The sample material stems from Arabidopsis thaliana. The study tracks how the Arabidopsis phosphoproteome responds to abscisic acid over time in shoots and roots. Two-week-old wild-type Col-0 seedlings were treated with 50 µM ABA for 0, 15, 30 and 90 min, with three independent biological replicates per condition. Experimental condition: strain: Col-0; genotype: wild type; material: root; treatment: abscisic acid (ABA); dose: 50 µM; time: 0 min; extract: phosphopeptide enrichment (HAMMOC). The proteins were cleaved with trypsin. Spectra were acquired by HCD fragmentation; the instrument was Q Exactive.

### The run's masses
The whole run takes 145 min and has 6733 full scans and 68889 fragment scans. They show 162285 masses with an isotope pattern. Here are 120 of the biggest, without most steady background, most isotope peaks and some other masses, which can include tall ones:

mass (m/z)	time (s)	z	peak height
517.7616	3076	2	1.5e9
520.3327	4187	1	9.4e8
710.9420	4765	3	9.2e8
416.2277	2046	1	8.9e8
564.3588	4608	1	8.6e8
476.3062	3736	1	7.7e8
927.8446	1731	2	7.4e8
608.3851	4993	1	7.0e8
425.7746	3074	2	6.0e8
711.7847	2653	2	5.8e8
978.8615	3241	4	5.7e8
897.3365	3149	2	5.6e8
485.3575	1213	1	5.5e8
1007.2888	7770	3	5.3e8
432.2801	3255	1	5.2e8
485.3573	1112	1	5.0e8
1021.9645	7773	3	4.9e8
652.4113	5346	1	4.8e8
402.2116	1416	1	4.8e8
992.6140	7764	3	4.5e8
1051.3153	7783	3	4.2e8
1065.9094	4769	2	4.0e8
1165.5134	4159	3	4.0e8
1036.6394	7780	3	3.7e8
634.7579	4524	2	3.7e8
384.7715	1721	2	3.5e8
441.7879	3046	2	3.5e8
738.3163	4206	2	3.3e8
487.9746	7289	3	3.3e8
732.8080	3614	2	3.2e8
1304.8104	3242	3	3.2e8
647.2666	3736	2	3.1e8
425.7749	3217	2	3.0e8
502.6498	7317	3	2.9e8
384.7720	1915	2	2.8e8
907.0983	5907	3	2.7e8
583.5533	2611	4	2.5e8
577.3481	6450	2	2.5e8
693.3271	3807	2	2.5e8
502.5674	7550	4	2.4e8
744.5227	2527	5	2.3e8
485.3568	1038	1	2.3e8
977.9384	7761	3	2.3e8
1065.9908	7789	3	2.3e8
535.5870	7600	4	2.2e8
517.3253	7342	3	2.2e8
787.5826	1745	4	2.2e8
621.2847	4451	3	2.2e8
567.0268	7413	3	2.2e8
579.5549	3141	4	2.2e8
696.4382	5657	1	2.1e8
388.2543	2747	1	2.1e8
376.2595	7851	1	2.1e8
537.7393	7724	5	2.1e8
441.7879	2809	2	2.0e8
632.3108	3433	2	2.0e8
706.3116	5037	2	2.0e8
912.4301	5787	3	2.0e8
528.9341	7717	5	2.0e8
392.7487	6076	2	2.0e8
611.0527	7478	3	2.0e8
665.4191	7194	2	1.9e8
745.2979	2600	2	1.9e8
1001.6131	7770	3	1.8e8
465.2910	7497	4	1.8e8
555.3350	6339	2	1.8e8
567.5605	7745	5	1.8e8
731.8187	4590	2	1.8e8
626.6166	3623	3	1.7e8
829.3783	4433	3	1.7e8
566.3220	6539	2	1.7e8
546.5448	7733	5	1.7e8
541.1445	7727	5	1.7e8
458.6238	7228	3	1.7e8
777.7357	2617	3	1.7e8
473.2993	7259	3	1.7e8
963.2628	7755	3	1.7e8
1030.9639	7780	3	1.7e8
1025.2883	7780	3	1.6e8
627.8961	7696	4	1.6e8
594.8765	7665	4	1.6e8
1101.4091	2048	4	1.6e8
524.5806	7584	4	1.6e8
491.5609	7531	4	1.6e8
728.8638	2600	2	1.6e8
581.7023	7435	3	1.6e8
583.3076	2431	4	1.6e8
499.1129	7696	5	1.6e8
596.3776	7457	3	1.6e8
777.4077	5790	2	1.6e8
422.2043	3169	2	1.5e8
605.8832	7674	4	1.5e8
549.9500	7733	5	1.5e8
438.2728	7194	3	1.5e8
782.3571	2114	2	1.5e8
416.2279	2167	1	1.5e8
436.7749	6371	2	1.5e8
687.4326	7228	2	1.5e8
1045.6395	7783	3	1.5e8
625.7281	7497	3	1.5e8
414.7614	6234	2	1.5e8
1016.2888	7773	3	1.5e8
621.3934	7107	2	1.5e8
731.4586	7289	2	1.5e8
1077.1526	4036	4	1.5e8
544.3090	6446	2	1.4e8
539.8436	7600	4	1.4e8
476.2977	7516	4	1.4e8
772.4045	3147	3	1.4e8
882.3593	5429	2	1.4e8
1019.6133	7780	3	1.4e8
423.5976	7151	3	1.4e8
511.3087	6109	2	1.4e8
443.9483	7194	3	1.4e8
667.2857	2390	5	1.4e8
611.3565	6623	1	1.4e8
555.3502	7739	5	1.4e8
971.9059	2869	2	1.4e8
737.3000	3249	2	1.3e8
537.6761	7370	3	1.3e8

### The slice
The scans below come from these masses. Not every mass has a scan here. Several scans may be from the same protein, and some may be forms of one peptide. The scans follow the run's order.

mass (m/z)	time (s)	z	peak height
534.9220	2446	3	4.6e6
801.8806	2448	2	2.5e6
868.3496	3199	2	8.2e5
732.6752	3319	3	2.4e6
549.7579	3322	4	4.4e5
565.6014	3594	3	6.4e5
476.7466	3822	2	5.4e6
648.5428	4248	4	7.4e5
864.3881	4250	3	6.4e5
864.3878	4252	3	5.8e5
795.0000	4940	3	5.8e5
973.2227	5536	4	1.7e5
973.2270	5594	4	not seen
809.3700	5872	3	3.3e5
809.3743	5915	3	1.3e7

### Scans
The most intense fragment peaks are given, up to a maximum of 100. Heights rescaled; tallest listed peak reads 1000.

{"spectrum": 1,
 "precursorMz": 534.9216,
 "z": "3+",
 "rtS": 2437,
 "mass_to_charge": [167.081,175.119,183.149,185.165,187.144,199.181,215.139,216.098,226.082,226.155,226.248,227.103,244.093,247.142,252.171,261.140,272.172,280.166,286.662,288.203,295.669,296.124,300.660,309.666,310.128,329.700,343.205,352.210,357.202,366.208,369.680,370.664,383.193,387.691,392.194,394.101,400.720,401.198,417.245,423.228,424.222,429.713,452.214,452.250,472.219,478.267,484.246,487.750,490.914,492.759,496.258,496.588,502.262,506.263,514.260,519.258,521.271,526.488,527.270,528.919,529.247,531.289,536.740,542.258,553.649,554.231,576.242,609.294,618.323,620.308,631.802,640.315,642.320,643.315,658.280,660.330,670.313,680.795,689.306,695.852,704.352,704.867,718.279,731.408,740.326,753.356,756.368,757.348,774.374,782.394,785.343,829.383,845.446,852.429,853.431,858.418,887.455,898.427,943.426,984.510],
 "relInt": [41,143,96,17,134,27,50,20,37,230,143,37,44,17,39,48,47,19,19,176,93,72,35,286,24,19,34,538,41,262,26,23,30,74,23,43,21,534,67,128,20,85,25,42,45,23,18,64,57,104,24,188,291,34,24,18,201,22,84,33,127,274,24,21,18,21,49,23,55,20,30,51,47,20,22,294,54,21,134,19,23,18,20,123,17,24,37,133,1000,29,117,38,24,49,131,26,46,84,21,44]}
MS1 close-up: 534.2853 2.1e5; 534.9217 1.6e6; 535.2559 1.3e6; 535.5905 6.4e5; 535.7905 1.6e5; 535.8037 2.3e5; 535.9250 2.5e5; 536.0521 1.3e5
Candidate: PKPES[Phospho]PINENEIR (confident)
Source protein: F17A9.19 protein (F17A9.19, Q9M8Z6)
Interpreted peaks:
  774.374 y6+
  660.330 y5+
  502.262 precursor-H3PO4+++
  309.666 b6-H3PO4++
  531.289 y4+
  366.208 b7-H3PO4++
  226.155 b2+
  521.271 b5-H3PO4+
  288.203 y2+
  175.119 y1+
  689.306 y11++
  757.348 y6-NH3+
  423.228 b8-H3PO4++
  529.247 precursor-NH3+++
  731.408 b7-H3PO4+
  492.759 y8++
  527.270 y9-H3PO4++
  387.691 y6++
  417.245 y3+
  487.750 b9-H3PO4++
  618.323 b6-H3PO4+
  640.315 y11-H3PO4++
  261.140 b5-H3PO4++
  642.320 y5-H2O+
  887.455 y7+
  472.219 b8++
  244.093 int(NE)
  984.510 y8+
  394.101 int(PES[Phospho])
  452.250 b4+
  829.383 b7+
  756.368 y6-H2O+
  226.082 int(NE-H2O)
  227.103 int(PE)
  528.919 precursor-H2O+++
  514.260 y4-NH3+
  536.740 b9++
  310.128 b5++
  845.446 b8-H3PO4+
  753.356 y12++
  609.294 b11-H3PO4++
  658.280 b11++
  680.795 y11-NH3++
  943.426 b8+
  718.279 int(PES[Phospho]PIN)
  216.098 int(NE-CO)
  484.246 y8-NH3++

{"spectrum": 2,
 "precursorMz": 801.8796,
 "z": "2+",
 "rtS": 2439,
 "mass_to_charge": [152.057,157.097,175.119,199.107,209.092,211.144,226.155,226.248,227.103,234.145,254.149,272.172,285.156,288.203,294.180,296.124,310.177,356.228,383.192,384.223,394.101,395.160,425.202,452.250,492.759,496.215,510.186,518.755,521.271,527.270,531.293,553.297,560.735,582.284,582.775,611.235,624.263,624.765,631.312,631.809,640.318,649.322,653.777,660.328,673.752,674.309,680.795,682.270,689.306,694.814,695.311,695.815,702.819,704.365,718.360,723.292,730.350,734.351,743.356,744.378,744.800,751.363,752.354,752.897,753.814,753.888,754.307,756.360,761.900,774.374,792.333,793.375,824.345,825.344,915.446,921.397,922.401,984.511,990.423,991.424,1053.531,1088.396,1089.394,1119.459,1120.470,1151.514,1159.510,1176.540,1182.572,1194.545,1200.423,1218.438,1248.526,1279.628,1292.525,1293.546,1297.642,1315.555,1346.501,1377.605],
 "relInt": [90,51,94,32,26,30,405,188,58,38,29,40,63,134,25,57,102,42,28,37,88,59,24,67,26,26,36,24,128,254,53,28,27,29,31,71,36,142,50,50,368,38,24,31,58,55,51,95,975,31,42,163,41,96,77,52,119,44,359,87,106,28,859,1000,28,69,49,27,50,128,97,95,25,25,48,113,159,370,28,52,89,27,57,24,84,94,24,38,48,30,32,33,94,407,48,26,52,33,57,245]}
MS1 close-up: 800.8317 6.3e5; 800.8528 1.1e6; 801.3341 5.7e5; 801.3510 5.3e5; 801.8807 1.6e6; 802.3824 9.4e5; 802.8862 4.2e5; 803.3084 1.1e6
Same neutral mass as scan 1, in a different charge state and at about the same time. The peaks in common include that scan's y1+, y2+, y4+, y5+, y6+, y8+, y8++ and y11++.
Candidate: PKPES[Phospho]PINENEIR (confident)
Source protein: F17A9.19 protein (F17A9.19, Q9M8Z6)
Interpreted peaks:
  752.897 precursor-H3PO4++
  689.306 y11++
  1279.628 y11-H3PO4+
  226.155 b2+
  984.511 y8+
  640.318 y11-H3PO4++
  527.270 y9-H3PO4++
  1377.605 y11+
  288.203 y2+
  774.374 y6+
  521.271 b5-H3PO4+
  704.365 y12-H3PO4++
  1151.514 y9+
  175.119 y1+
  1053.531 y9-H3PO4+
  394.101 int(PES[Phospho])
  452.250 b4+
  227.103 int(PE)
  531.293 y4+
  680.795 y11-NH3++
  1182.572 y10-H3PO4+
  1315.555 b11+
  199.107 int(PE-CO)
  660.328 y5+
  211.144 int(PI)
  756.360 y6-H2O+
  209.092 int(PE-H2O)
  492.759 y8++

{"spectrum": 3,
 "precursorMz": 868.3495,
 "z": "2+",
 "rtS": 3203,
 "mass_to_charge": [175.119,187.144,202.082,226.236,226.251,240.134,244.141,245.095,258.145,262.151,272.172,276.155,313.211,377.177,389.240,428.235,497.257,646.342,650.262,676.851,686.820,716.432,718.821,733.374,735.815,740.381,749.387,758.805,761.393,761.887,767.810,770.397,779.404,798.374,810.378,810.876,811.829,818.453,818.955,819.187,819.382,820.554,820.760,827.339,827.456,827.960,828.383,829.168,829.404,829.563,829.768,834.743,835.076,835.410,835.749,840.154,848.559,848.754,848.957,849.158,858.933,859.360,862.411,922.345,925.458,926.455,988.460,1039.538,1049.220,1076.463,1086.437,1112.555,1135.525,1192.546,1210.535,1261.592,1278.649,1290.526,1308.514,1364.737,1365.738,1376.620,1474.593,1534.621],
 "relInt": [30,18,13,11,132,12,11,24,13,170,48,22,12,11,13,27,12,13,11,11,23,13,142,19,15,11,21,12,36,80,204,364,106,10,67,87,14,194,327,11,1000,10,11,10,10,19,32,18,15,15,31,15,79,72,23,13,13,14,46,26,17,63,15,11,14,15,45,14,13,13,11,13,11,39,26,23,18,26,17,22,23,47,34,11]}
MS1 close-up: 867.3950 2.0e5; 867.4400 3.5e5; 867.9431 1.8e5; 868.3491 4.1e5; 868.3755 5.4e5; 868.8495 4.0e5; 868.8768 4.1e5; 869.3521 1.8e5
Candidate: NSPM[Oxidation]GFGS[Phospho]ESGAELEK (probable)
Source protein: Low-temperature-induced 78 kDa protein (RD29A, Q06738)
Interpreted peaks:
  767.810 y14++
  718.821 y14-H3PO4++
  988.460 y10-H3PO4+
  1192.546 y12-H3PO4+
  1290.526 y12+
  276.155 y2+
  733.374 y7+
  862.411 y8+
  735.815 y14-CH4SO++
  258.145 y2-H2O+
  389.240 y3+
  202.082 b2+
  646.342 y6+
  758.805 y14-H2O++
  1086.437 y10+
  1534.621 y14+
  650.262 b6+
  1135.525 y11-H3PO4+

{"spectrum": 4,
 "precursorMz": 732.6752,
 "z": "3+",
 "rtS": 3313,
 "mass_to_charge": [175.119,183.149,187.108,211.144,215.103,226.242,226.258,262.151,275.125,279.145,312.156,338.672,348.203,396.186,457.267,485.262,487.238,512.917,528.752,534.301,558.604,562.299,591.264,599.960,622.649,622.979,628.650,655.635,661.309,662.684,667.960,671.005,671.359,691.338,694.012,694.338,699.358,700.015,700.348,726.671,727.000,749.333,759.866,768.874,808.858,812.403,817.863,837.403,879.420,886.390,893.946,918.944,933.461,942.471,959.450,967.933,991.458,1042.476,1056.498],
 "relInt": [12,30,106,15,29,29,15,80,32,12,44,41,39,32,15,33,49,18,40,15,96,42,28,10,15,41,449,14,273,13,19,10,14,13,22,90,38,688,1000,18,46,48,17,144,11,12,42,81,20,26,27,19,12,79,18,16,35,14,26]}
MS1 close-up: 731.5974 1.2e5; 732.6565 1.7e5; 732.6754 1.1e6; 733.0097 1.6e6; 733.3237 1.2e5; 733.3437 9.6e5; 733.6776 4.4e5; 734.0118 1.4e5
Candidate: DVPIHHPLSELS[Phospho]DREESR (probable) or DVPIHHPLS[Phospho]ELSDREESR (unlikely)
Source protein: Low-temperature-induced 78 kDa protein (RD29A, Q06738)
Interpreted peaks for the first candidate:
  700.348 y12-H3PO4++
  700.015 precursor-H3PO4+++
  661.309 y16+++
  768.874 y13-H3PO4++
  187.108 a2+
  837.403 y14-H3PO4++
  262.151 y2+
  942.471 y16-H3PO4++
  487.238 y8-H3PO4++
  749.333 y12++
  727.000 precursor-NH3+++
  312.156 b3+
  562.299 b5+
  817.863 y13++
  338.672 y5++
  348.203 int(PIH)
  699.358 b6+
  991.458 y16++
  485.262 int(PIHH)
  275.125 int(HH)
  396.186 y6++
  183.149 int(PI-CO)
  215.103 b2+
  893.946 y15-H3PO4++
  886.390 y14++
  918.944 b16-H3PO4++
  726.671 precursor-H2O+++
  967.933 b16++
  211.144 int(PI)
  534.301 a5+
  671.359 a6+
  175.119 y1+
  808.858 y13-H2O++

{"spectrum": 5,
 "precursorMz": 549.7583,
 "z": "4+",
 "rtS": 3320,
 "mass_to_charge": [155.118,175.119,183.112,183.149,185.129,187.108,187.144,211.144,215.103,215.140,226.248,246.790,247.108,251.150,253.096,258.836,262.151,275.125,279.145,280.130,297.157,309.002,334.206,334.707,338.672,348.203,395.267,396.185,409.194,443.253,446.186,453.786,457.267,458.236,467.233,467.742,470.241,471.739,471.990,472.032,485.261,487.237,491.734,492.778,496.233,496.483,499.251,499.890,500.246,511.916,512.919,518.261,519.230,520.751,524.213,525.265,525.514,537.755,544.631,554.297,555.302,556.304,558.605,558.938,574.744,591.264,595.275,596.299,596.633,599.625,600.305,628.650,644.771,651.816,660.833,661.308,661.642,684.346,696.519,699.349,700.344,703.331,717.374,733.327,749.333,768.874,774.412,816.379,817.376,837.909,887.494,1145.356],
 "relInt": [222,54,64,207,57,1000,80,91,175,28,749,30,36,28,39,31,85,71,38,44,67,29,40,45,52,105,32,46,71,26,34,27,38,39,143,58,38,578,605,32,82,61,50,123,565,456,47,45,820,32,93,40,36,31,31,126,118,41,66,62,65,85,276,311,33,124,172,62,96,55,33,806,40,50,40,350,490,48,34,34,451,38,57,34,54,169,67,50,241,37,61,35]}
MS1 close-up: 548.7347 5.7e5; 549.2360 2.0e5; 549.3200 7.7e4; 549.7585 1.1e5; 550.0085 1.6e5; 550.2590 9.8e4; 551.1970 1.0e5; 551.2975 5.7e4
Same neutral mass as scan 4, at another charge and at about the same time. Recurring here: that scan's b2+, y1+, y2+, y5++, y6++, y12++ and y16+++.
Candidate: DVPIHHPLSELS[Phospho]DREESR (probable) or DVPIHHPLS[Phospho]ELSDREESR (unlikely)
Source protein: Low-temperature-induced 78 kDa protein (RD29A, Q06738)
Interpreted peaks for the first candidate:
  187.108 a2+
  496.233 y16++++
  661.642 y16+++ iso1
  496.483 y16++++ iso1
  700.344 y12-H3PO4++
  661.308 y16+++
  215.103 b2+
  595.275 y10-H3PO4++
  768.874 y13-H3PO4++
  525.265 precursor-H3PO4++++
  591.264 y14+++
  525.514 precursor-H3PO4++++ iso1
  348.203 int(PIH)
  262.151 y2+
  485.261 int(PIHH)
  487.237 y8-H3PO4++
  175.119 y1+
  749.333 y12++
  338.672 y5++
  651.816 y11-H3PO4++
  396.185 y6++
  499.890 y12+++
  703.331 b12++
  443.253 int(LSEL)

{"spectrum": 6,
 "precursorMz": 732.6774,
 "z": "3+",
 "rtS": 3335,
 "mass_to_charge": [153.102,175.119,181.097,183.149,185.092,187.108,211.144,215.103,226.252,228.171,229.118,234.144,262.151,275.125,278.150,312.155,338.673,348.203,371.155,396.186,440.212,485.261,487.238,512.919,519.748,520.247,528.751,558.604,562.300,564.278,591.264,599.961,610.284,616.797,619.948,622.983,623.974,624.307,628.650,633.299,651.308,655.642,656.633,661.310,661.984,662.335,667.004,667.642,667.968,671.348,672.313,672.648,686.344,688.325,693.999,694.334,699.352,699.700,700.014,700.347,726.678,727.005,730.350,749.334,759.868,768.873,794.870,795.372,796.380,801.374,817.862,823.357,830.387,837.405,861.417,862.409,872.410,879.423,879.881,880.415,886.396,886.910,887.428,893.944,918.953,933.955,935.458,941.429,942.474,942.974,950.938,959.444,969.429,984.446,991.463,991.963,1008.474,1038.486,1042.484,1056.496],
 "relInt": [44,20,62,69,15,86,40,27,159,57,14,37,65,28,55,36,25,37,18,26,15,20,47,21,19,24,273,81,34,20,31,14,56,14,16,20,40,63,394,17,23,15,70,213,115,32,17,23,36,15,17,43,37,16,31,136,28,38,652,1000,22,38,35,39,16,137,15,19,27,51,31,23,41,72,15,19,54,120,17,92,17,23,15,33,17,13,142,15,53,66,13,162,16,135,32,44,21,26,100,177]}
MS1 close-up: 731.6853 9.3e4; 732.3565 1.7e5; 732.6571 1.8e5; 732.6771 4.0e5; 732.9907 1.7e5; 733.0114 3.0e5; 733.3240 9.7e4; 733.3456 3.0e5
Same neutral mass as scan 5, at another charge and at about the same time. The peaks in common include scan 5's b2+, y1+, y2+, y5++, y6++, y12++ and y16+++.
Candidate: DVPIHHPLSELS[Phospho]DREESR (probable) or DVPIHHPLS[Phospho]ELSDREESR (unlikely)
Source protein: Low-temperature-induced 78 kDa protein (RD29A, Q06738)
Interpreted peaks for the first candidate:
  700.347 y12-H3PO4++
  700.014 precursor-H3PO4+++
  661.310 y16+++
  768.873 y13-H3PO4++
  694.334 y17+++
  187.108 a2+
  837.405 y14-H3PO4++
  183.149 int(PI-CO)
  942.974 y16-H3PO4++ iso1
  262.151 y2+
  942.474 y16-H3PO4++
  487.238 y8-H3PO4++
  991.963 y16++ iso1
  830.387 b14-NH3++
  211.144 int(PI)
  749.334 y12++
  727.005 precursor-NH3+++
  348.203 int(PIH)
  312.155 b3+
  562.300 b5+
  893.944 y15-H3PO4++
  991.463 y16++
  817.862 y13++
  275.125 int(HH)
  699.352 b6+
  215.103 b2+
  396.186 y6++
  338.673 y5++
  726.678 precursor-H2O+++
  175.119 y1+
  485.261 int(PIHH)
  918.953 b16-H3PO4++
  886.396 y14++

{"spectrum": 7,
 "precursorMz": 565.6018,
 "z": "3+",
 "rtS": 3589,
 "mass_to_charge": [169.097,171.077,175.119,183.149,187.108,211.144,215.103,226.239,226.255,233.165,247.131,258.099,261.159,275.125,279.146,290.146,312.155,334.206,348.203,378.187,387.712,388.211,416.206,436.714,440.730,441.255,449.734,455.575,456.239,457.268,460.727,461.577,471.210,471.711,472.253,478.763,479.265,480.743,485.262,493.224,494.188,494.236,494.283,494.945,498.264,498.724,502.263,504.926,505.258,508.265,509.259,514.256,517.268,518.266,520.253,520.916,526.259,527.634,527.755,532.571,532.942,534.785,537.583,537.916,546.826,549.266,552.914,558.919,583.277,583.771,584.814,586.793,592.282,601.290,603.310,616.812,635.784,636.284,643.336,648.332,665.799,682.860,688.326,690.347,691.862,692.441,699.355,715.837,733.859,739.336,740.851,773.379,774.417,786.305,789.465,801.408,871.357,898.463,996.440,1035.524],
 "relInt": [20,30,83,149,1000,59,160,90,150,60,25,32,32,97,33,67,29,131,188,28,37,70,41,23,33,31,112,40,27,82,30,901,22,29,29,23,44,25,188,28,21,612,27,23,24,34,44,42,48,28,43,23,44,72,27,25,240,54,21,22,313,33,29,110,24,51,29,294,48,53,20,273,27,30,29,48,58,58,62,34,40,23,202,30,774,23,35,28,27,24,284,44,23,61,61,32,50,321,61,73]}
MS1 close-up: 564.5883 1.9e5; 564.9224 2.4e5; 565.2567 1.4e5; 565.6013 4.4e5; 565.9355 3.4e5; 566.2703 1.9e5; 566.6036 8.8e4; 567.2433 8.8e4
Relative to scan 4, the neutral mass is about 501.22 Da lighter. Shared peaks include that scan's b2+, b3+, b6+ and y1+. Moved by the same mass, divided by the ion's charge: that scan's y12++ to 498.724 (y8++ here), y14++ to 635.784 (y10++ here), y16++ to 740.851 (y12++ here), y16+++ to 494.236 (y12+++ here).
Candidate: DVPIHHPLSELS[Phospho]DR (probable) or DVPIHHPLS[Phospho]ELSDR (unlikely)
Source protein: Low-temperature-induced 78 kDa protein (RD29A, Q06738)
Interpreted peaks for the first candidate:
  187.108 a2+
  691.862 y12-H3PO4++
  494.236 y12+++
  898.463 y8-H3PO4+
  532.942 precursor-H3PO4+++
  740.851 y12++
  586.793 y10-H3PO4++
  688.326 y6-H3PO4+
  348.203 int(PIH)
  485.262 int(PIHH)
  215.103 b2+
  183.149 int(PI-CO)
  449.734 y8-H3PO4++
  275.125 int(HH)
  175.119 y1+
  1035.524 y9-H3PO4+
  518.266 y9-H3PO4++
  388.211 int(IHH)
  290.146 y2+
  643.336 y11-H3PO4++
  786.305 y6+
  996.440 y8+
  211.144 int(PI)
  636.284 y10++ iso1
  635.784 y10++
  699.355 b6+
  498.724 y8++
  801.408 y7-H3PO4+
  601.290 y5-H3PO4+
  312.155 b3+
  472.253 y4-H3PO4+
  247.131 int(HH-CO)

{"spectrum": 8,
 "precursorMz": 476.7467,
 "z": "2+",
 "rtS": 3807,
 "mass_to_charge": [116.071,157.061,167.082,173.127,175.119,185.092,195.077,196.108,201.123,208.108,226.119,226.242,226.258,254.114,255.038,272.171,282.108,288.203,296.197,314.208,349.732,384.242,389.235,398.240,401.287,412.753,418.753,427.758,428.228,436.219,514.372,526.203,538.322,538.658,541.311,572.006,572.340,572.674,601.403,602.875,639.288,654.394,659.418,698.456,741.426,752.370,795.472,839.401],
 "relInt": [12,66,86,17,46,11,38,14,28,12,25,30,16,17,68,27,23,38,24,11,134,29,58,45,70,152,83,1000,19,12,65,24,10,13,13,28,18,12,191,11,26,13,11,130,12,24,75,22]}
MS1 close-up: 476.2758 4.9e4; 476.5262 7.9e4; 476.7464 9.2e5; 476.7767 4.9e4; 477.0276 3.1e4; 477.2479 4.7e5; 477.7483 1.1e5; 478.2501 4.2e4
Candidate: unassigned

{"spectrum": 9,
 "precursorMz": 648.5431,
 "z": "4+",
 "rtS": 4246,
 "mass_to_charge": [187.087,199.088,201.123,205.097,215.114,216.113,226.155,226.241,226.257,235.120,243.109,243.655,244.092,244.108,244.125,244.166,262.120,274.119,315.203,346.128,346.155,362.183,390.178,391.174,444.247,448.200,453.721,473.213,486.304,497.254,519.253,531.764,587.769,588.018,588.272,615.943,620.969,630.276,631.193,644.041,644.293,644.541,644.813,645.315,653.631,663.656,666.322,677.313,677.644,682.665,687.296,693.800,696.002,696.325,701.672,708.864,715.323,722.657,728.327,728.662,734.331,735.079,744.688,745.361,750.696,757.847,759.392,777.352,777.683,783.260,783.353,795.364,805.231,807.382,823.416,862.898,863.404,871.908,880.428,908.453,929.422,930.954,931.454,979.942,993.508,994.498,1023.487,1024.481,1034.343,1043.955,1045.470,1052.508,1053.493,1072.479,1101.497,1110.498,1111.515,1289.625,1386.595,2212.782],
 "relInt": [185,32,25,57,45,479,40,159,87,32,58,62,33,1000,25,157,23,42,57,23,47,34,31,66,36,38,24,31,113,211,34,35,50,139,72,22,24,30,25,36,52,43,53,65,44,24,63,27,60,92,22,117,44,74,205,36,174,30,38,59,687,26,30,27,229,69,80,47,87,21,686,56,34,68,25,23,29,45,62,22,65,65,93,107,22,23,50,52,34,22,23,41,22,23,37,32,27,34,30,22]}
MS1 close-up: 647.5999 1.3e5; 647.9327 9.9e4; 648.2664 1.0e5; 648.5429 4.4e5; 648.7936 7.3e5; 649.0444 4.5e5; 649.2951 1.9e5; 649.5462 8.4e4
Candidate: GWFGGGATDEVKPES[Phospho]PHSVEEAPK (confident)
Source protein: Low-temperature-induced 78 kDa protein (RD29A, Q06738)
Interpreted peaks:
  244.108 b2+
  734.331 b8+
  783.353 y22+++
  216.113 a2+
  497.254 y9++
  715.323 y20+++
  244.166 y2+
  693.800 y12++
  979.942 y17++
  931.454 y17-H3PO4++ iso1
  759.392 y7+
  696.325 y19+++
  757.847 y13++
  807.382 y14++
  391.174 b3+
  645.315 y12-H3PO4++ iso1
  929.422 y16++
  930.954 y17-H3PO4++
  880.428 y16-H3PO4++
  677.644 y18+++ iso1
  243.109 int(GGGA)
  205.097 int(FG)
  315.203 y3+
  644.813 y12-H3PO4++
  644.293 precursor-NH3++++
  587.769 y22++++
  1023.487 y20-H3PO4++
  871.908 y15++
  653.631 y17+++
  644.541 precursor-NH3++++ iso1
  226.155 y2-H2O+
  448.200 b4+
  444.247 y4+
  708.864 y13-H3PO4++
  644.041 precursor-H2O++++
  531.764 y10-H3PO4++
  235.120 int(PH)
  1386.595 y12+
  863.404 y15-H2O++ iso1
  677.313 y18+++
  346.128 int(TDE)
  862.898 y15-H2O++
  1072.479 y20++
  262.120 int(FGG)
  993.508 y9+

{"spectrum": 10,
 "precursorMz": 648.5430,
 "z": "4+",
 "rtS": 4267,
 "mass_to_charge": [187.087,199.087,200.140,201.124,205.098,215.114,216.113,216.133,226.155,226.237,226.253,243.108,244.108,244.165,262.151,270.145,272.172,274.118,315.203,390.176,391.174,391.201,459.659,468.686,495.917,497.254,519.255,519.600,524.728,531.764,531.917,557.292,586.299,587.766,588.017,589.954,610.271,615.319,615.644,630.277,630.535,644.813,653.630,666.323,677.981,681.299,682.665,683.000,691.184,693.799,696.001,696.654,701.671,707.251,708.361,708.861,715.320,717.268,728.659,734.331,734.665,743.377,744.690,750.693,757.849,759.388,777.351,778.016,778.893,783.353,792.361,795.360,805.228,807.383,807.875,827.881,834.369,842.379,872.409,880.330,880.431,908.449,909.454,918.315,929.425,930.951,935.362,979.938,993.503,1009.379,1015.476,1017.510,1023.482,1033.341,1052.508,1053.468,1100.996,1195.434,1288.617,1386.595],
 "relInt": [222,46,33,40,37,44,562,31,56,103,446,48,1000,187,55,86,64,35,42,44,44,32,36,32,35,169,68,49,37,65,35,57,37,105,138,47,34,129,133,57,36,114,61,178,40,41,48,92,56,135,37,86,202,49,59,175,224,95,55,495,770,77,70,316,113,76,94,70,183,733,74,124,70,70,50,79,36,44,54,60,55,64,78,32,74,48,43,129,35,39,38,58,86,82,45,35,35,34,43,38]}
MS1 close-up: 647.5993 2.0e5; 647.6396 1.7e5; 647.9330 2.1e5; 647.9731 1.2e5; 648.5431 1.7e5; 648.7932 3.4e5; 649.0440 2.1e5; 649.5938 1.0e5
Same precursor as scan 9 and at about the same time. Recurring here: scan 9's y13++, y14++, y16++, y17++, y17+++, y20+++, y22+++ and y22++++.
Candidate: GWFGGGATDEVKPES[Phospho]PHSVEEAPK (confident)
Source protein: Low-temperature-induced 78 kDa protein (RD29A, Q06738)
Interpreted peaks:
  244.108 b2+
  783.353 y22+++
  216.113 a2+
  734.331 b8+
  715.320 y20+++
  244.165 y2+
  708.861 y13-H3PO4++
  497.254 y9++
  588.017 y22++++ iso1
  693.799 y12++
  979.938 y17++
  644.813 y12-H3PO4++
  757.849 y13++
  587.766 y22++++
  759.388 y7+
  929.425 y16++
  807.383 y14++
  531.764 y10-H3PO4++
  653.630 y17+++
  226.155 y2-H2O+
  880.431 y16-H3PO4++
  243.108 int(GGGA)
  930.951 y17-H3PO4++
  391.174 b3+
  1288.617 y12-H3PO4+
  315.203 y3+
  1386.595 y12+
  205.098 int(FG)
  993.503 y9+
  1100.996 y21++

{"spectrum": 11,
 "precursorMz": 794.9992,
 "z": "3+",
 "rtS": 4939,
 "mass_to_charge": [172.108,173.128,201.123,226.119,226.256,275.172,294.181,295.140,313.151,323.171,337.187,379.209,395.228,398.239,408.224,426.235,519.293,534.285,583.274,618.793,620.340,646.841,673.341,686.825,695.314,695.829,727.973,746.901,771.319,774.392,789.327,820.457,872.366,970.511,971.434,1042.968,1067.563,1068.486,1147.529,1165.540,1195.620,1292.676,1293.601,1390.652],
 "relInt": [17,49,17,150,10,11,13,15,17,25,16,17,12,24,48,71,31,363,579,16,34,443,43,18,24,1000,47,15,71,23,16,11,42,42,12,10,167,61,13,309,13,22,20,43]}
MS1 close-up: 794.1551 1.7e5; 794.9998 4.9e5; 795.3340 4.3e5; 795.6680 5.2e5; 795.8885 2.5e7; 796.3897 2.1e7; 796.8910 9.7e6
Candidate: NS[Phospho]PM[Oxidation]GFGSESGAELEKEFDQK (unlikely) or NSPM[Oxidation]GFGSES[Phospho]GAELEKEFDQK (unlikely) or NSPM[Oxidation]GFGS[Phospho]ESGAELEKEFDQK (unlikely)
Source protein: Low-temperature-induced 78 kDa protein (RD29A, Q06738), if the peptide is right
Interpreted peaks for the first candidate:
  789.327 precursor-NH3+++
  275.172 y2+
  1042.968 y19-NH3++

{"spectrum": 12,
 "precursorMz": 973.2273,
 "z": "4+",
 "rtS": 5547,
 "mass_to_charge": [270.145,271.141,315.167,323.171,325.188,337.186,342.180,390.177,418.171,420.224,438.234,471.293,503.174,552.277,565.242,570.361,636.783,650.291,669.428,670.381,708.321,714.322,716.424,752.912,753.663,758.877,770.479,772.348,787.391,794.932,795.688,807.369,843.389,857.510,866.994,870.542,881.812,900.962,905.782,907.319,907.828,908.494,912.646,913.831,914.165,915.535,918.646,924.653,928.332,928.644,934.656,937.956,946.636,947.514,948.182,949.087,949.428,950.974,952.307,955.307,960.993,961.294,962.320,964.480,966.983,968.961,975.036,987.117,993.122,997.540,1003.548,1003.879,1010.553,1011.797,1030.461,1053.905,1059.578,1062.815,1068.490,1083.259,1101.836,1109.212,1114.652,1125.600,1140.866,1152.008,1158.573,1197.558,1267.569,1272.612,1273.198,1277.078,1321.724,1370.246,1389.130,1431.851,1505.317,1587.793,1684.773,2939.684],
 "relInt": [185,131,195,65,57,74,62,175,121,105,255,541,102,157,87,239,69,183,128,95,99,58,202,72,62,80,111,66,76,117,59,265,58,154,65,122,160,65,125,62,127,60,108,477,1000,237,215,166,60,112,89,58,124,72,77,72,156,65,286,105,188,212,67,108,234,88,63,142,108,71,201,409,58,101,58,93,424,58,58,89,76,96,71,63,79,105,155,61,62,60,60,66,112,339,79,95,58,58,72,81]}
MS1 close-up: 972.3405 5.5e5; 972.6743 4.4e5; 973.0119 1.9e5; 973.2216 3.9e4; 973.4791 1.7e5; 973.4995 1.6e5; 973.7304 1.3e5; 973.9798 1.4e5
Candidate: SSGWFGGGATEEVKPKS[Phospho]PHSVEESPQSLGSTVVPVQK (unlikely) or SSGWFGGGATEEVKPKSPHSVEES[Phospho]PQSLGSTVVPVQK (unlikely) or SSGWFGGGAT[Phospho]EEVKPKSPHSVEESPQSLGSTVVPVQK (unlikely) or SSGWFGGGATEEVKPKSPHS[Phospho]VEESPQSLGSTVVPVQK (unlikely)
Source protein: Low-temperature-induced 78 kDa protein (RD29A, Q06738)
Interpreted peaks for the first candidate:
  471.293 y4+
  570.361 y5+
  390.177 a4+
  857.510 y8+
  669.428 y6+
  418.171 b4+
  770.479 y7+
  1011.797 b29+++
  1109.212 y32+++
  670.381 y13++
  968.961 precursor-NH3++++
  565.242 b5+
  1114.652 y11+

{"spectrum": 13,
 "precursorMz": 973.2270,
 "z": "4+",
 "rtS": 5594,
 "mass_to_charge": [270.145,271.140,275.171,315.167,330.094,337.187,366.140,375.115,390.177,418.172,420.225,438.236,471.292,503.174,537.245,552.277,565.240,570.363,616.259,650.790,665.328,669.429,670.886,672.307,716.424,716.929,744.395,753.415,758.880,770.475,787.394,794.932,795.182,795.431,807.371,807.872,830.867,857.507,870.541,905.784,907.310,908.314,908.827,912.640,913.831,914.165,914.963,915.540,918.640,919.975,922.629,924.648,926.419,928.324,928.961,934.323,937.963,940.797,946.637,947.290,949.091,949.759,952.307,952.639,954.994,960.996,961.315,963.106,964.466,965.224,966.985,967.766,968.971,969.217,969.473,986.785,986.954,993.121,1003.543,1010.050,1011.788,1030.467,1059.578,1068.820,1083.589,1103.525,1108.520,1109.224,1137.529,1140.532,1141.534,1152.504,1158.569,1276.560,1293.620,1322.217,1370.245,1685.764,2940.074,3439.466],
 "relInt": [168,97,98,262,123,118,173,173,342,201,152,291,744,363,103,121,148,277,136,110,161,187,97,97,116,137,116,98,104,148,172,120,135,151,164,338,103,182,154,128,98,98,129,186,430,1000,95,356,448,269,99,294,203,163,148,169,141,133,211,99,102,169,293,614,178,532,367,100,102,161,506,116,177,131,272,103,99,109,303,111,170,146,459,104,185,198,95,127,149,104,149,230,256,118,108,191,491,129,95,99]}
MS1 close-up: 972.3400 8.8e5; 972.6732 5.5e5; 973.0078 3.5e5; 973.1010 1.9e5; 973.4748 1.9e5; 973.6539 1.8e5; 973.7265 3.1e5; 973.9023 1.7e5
Candidate: SSGWFGGGATEEVKPKS[Phospho]PHSVEESPQSLGSTVVPVQK (unlikely) or SSGWFGGGATEEVKPKSPHSVEESPQS[Phospho]LGSTVVPVQK (unlikely) or SSGWFGGGATEEVKPKSPHSVEES[Phospho]PQSLGSTVVPVQK (unlikely) or SSGWFGGGAT[Phospho]EEVKPKSPHSVEESPQSLGSTVVPVQK (unlikely)
Source protein: Low-temperature-induced 78 kDa protein (RD29A, Q06738), if the peptide is right
Interpreted peaks for the first candidate:
  471.292 y4+
  390.177 a4+
  570.363 y5+
  969.473 precursor-NH3++++ iso2
  418.172 b4+
  669.429 y6+
  857.507 y8+
  968.971 precursor-NH3++++
  1011.788 b29+++
  565.240 b5+
  770.475 y7+
  969.217 precursor-NH3++++ iso1
  1109.224 y32+++
  1140.532 b33+++
  537.245 a5+
  275.171 y2+

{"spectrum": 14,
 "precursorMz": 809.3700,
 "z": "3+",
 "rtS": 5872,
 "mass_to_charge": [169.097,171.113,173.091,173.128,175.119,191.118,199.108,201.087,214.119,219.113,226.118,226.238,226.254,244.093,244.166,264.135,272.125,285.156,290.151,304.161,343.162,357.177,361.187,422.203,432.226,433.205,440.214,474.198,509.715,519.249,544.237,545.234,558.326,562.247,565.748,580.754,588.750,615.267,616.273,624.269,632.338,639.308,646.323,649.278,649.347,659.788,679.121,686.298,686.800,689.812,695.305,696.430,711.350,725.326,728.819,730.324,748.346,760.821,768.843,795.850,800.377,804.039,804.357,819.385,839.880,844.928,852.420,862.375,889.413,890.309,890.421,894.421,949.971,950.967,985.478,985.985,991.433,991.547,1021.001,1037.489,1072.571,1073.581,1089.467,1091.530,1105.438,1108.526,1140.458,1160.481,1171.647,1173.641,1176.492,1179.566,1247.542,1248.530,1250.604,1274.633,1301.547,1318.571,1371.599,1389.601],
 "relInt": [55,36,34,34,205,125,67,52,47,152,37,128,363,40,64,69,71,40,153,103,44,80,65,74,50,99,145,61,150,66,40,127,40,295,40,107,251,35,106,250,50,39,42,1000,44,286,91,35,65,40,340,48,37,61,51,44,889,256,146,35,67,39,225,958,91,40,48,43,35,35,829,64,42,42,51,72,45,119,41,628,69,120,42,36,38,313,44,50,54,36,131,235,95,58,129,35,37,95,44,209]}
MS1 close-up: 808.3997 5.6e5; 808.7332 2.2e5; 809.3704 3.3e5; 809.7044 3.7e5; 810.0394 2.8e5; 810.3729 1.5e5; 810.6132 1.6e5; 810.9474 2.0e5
Candidate: S[Phospho]APTTPINQNAAAAFAAVSEEER as its M+1 isotope (probable)
Source protein: Phosphoenolpyruvate carboxykinase (ATP) 1 (PCK1, Q9T074)
Interpreted peaks:
  649.278 y5+
  819.385 y7+
  748.346 y6+
  890.421 y8+
  1037.489 y9+
  1108.526 y10+
  562.247 y4+
  1179.566 y11+
  175.119 y1+
  290.151 int(AAF)
  219.113 int(AF)
  440.214 b5-H3PO4+
  1250.604 y12+
  191.118 int(AF-CO)
  304.161 y2+
  433.205 y3+
  985.985 y19-H2O++
  199.108 int(PT)
  519.249 y9++
  361.187 int(AAAF)
  169.097 int(AP)
  214.119 int(AAA)
  730.324 b7-H2O+
  1371.599 b14-NH3+
  862.375 b8+
  285.156 int(AAAA)
  544.237 y4-H2O+
  171.113 int(AV)

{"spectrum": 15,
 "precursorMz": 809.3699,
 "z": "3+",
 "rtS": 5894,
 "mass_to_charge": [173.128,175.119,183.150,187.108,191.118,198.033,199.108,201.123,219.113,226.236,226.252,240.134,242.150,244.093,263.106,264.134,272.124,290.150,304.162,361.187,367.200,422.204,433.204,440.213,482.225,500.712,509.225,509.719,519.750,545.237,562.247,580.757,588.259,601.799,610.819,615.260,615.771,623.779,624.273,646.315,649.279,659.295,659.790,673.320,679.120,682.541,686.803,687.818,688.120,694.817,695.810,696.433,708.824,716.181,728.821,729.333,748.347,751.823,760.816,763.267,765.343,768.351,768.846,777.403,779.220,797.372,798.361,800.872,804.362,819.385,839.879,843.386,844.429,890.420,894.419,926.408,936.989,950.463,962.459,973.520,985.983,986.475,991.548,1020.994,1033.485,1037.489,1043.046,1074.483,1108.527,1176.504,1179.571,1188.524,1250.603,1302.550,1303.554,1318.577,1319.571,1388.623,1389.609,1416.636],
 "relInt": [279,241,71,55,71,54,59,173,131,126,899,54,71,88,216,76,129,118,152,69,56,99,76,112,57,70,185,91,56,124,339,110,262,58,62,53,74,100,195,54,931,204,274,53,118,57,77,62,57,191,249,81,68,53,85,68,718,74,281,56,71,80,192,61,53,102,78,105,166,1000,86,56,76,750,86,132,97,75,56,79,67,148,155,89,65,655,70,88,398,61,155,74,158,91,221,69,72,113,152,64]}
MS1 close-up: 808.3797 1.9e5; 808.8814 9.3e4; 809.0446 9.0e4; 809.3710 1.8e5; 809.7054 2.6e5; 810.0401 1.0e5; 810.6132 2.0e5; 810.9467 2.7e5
Candidate: S[Phospho]APTTPINQNAAAAFAAVSEEER as its M+1 isotope (probable)
Source protein: Phosphoenolpyruvate carboxykinase (ATP) 1 (PCK1, Q9T074)
Interpreted peaks:
  819.385 y7+
  649.279 y5+
  890.420 y8+
  748.347 y6+
  1037.489 y9+
  1108.527 y10+
  562.247 y4+
  175.119 y1+
  1250.603 y12+
  1179.571 y11+
  304.162 y2+
  986.475 y19-NH3++
  290.150 int(AAF)
  1388.623 b14+
  440.213 b5-H3PO4+
  433.204 y3+
  242.150 int(AAV)
  361.187 int(AAAF)
  985.983 y19-H2O++

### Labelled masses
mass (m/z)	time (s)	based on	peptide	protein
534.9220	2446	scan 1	PKPES[Phospho]PINENEIR	F17A9.19
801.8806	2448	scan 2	PKPES[Phospho]PINENEIR	F17A9.19
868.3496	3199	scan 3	NSPM[Oxidation]GFGS[Phospho]ESGAELEK	RD29A
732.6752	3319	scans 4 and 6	DVPIHHPLSELS[Phospho]DREESR (site uncertain)	RD29A
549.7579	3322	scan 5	DVPIHHPLSELS[Phospho]DREESR (site uncertain)	RD29A
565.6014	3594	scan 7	DVPIHHPLSELS[Phospho]DR (site uncertain)	RD29A
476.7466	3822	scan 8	unlabelled	-
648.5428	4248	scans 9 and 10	GWFGGGATDEVKPES[Phospho]PHSVEEAPK	RD29A
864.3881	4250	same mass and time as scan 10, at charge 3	GWFGGGATDEVKPES[Phospho]PHSVEEAPK	RD29A
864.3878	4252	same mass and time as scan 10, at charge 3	GWFGGGATDEVKPES[Phospho]PHSVEEAPK	RD29A
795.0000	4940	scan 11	NS[Phospho]PM[Oxidation]GFGSESGAELEKEFDQK (only a guess)	RD29A, if the peptide is right
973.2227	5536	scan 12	SSGWFGGGATEEVKPKS[Phospho]PHSVEESPQSLGSTVVPVQK (site uncertain)	RD29A
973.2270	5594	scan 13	SSGWFGGGATEEVKPKS[Phospho]PHSVEESPQSLGSTVVPVQK (only a guess)	RD29A, if the peptide is right
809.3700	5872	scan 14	S[Phospho]APTTPINQNAAAAFAAVSEEER as its M+1 isotope	PCK1
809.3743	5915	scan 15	S[Phospho]APTTPINQNAAAAFAAVSEEER as its M+1 isotope	PCK1

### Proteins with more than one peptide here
- Scans 3, 4, 5, 6, 7, 9, 10 and 12: 5 peptides of Low-temperature-induced 78 kDa protein (RD29A, Q06738). These scans cover residues 145-162, 355-370 and 648-708 of its 710 residues. Scans 11 and 13 may belong here too.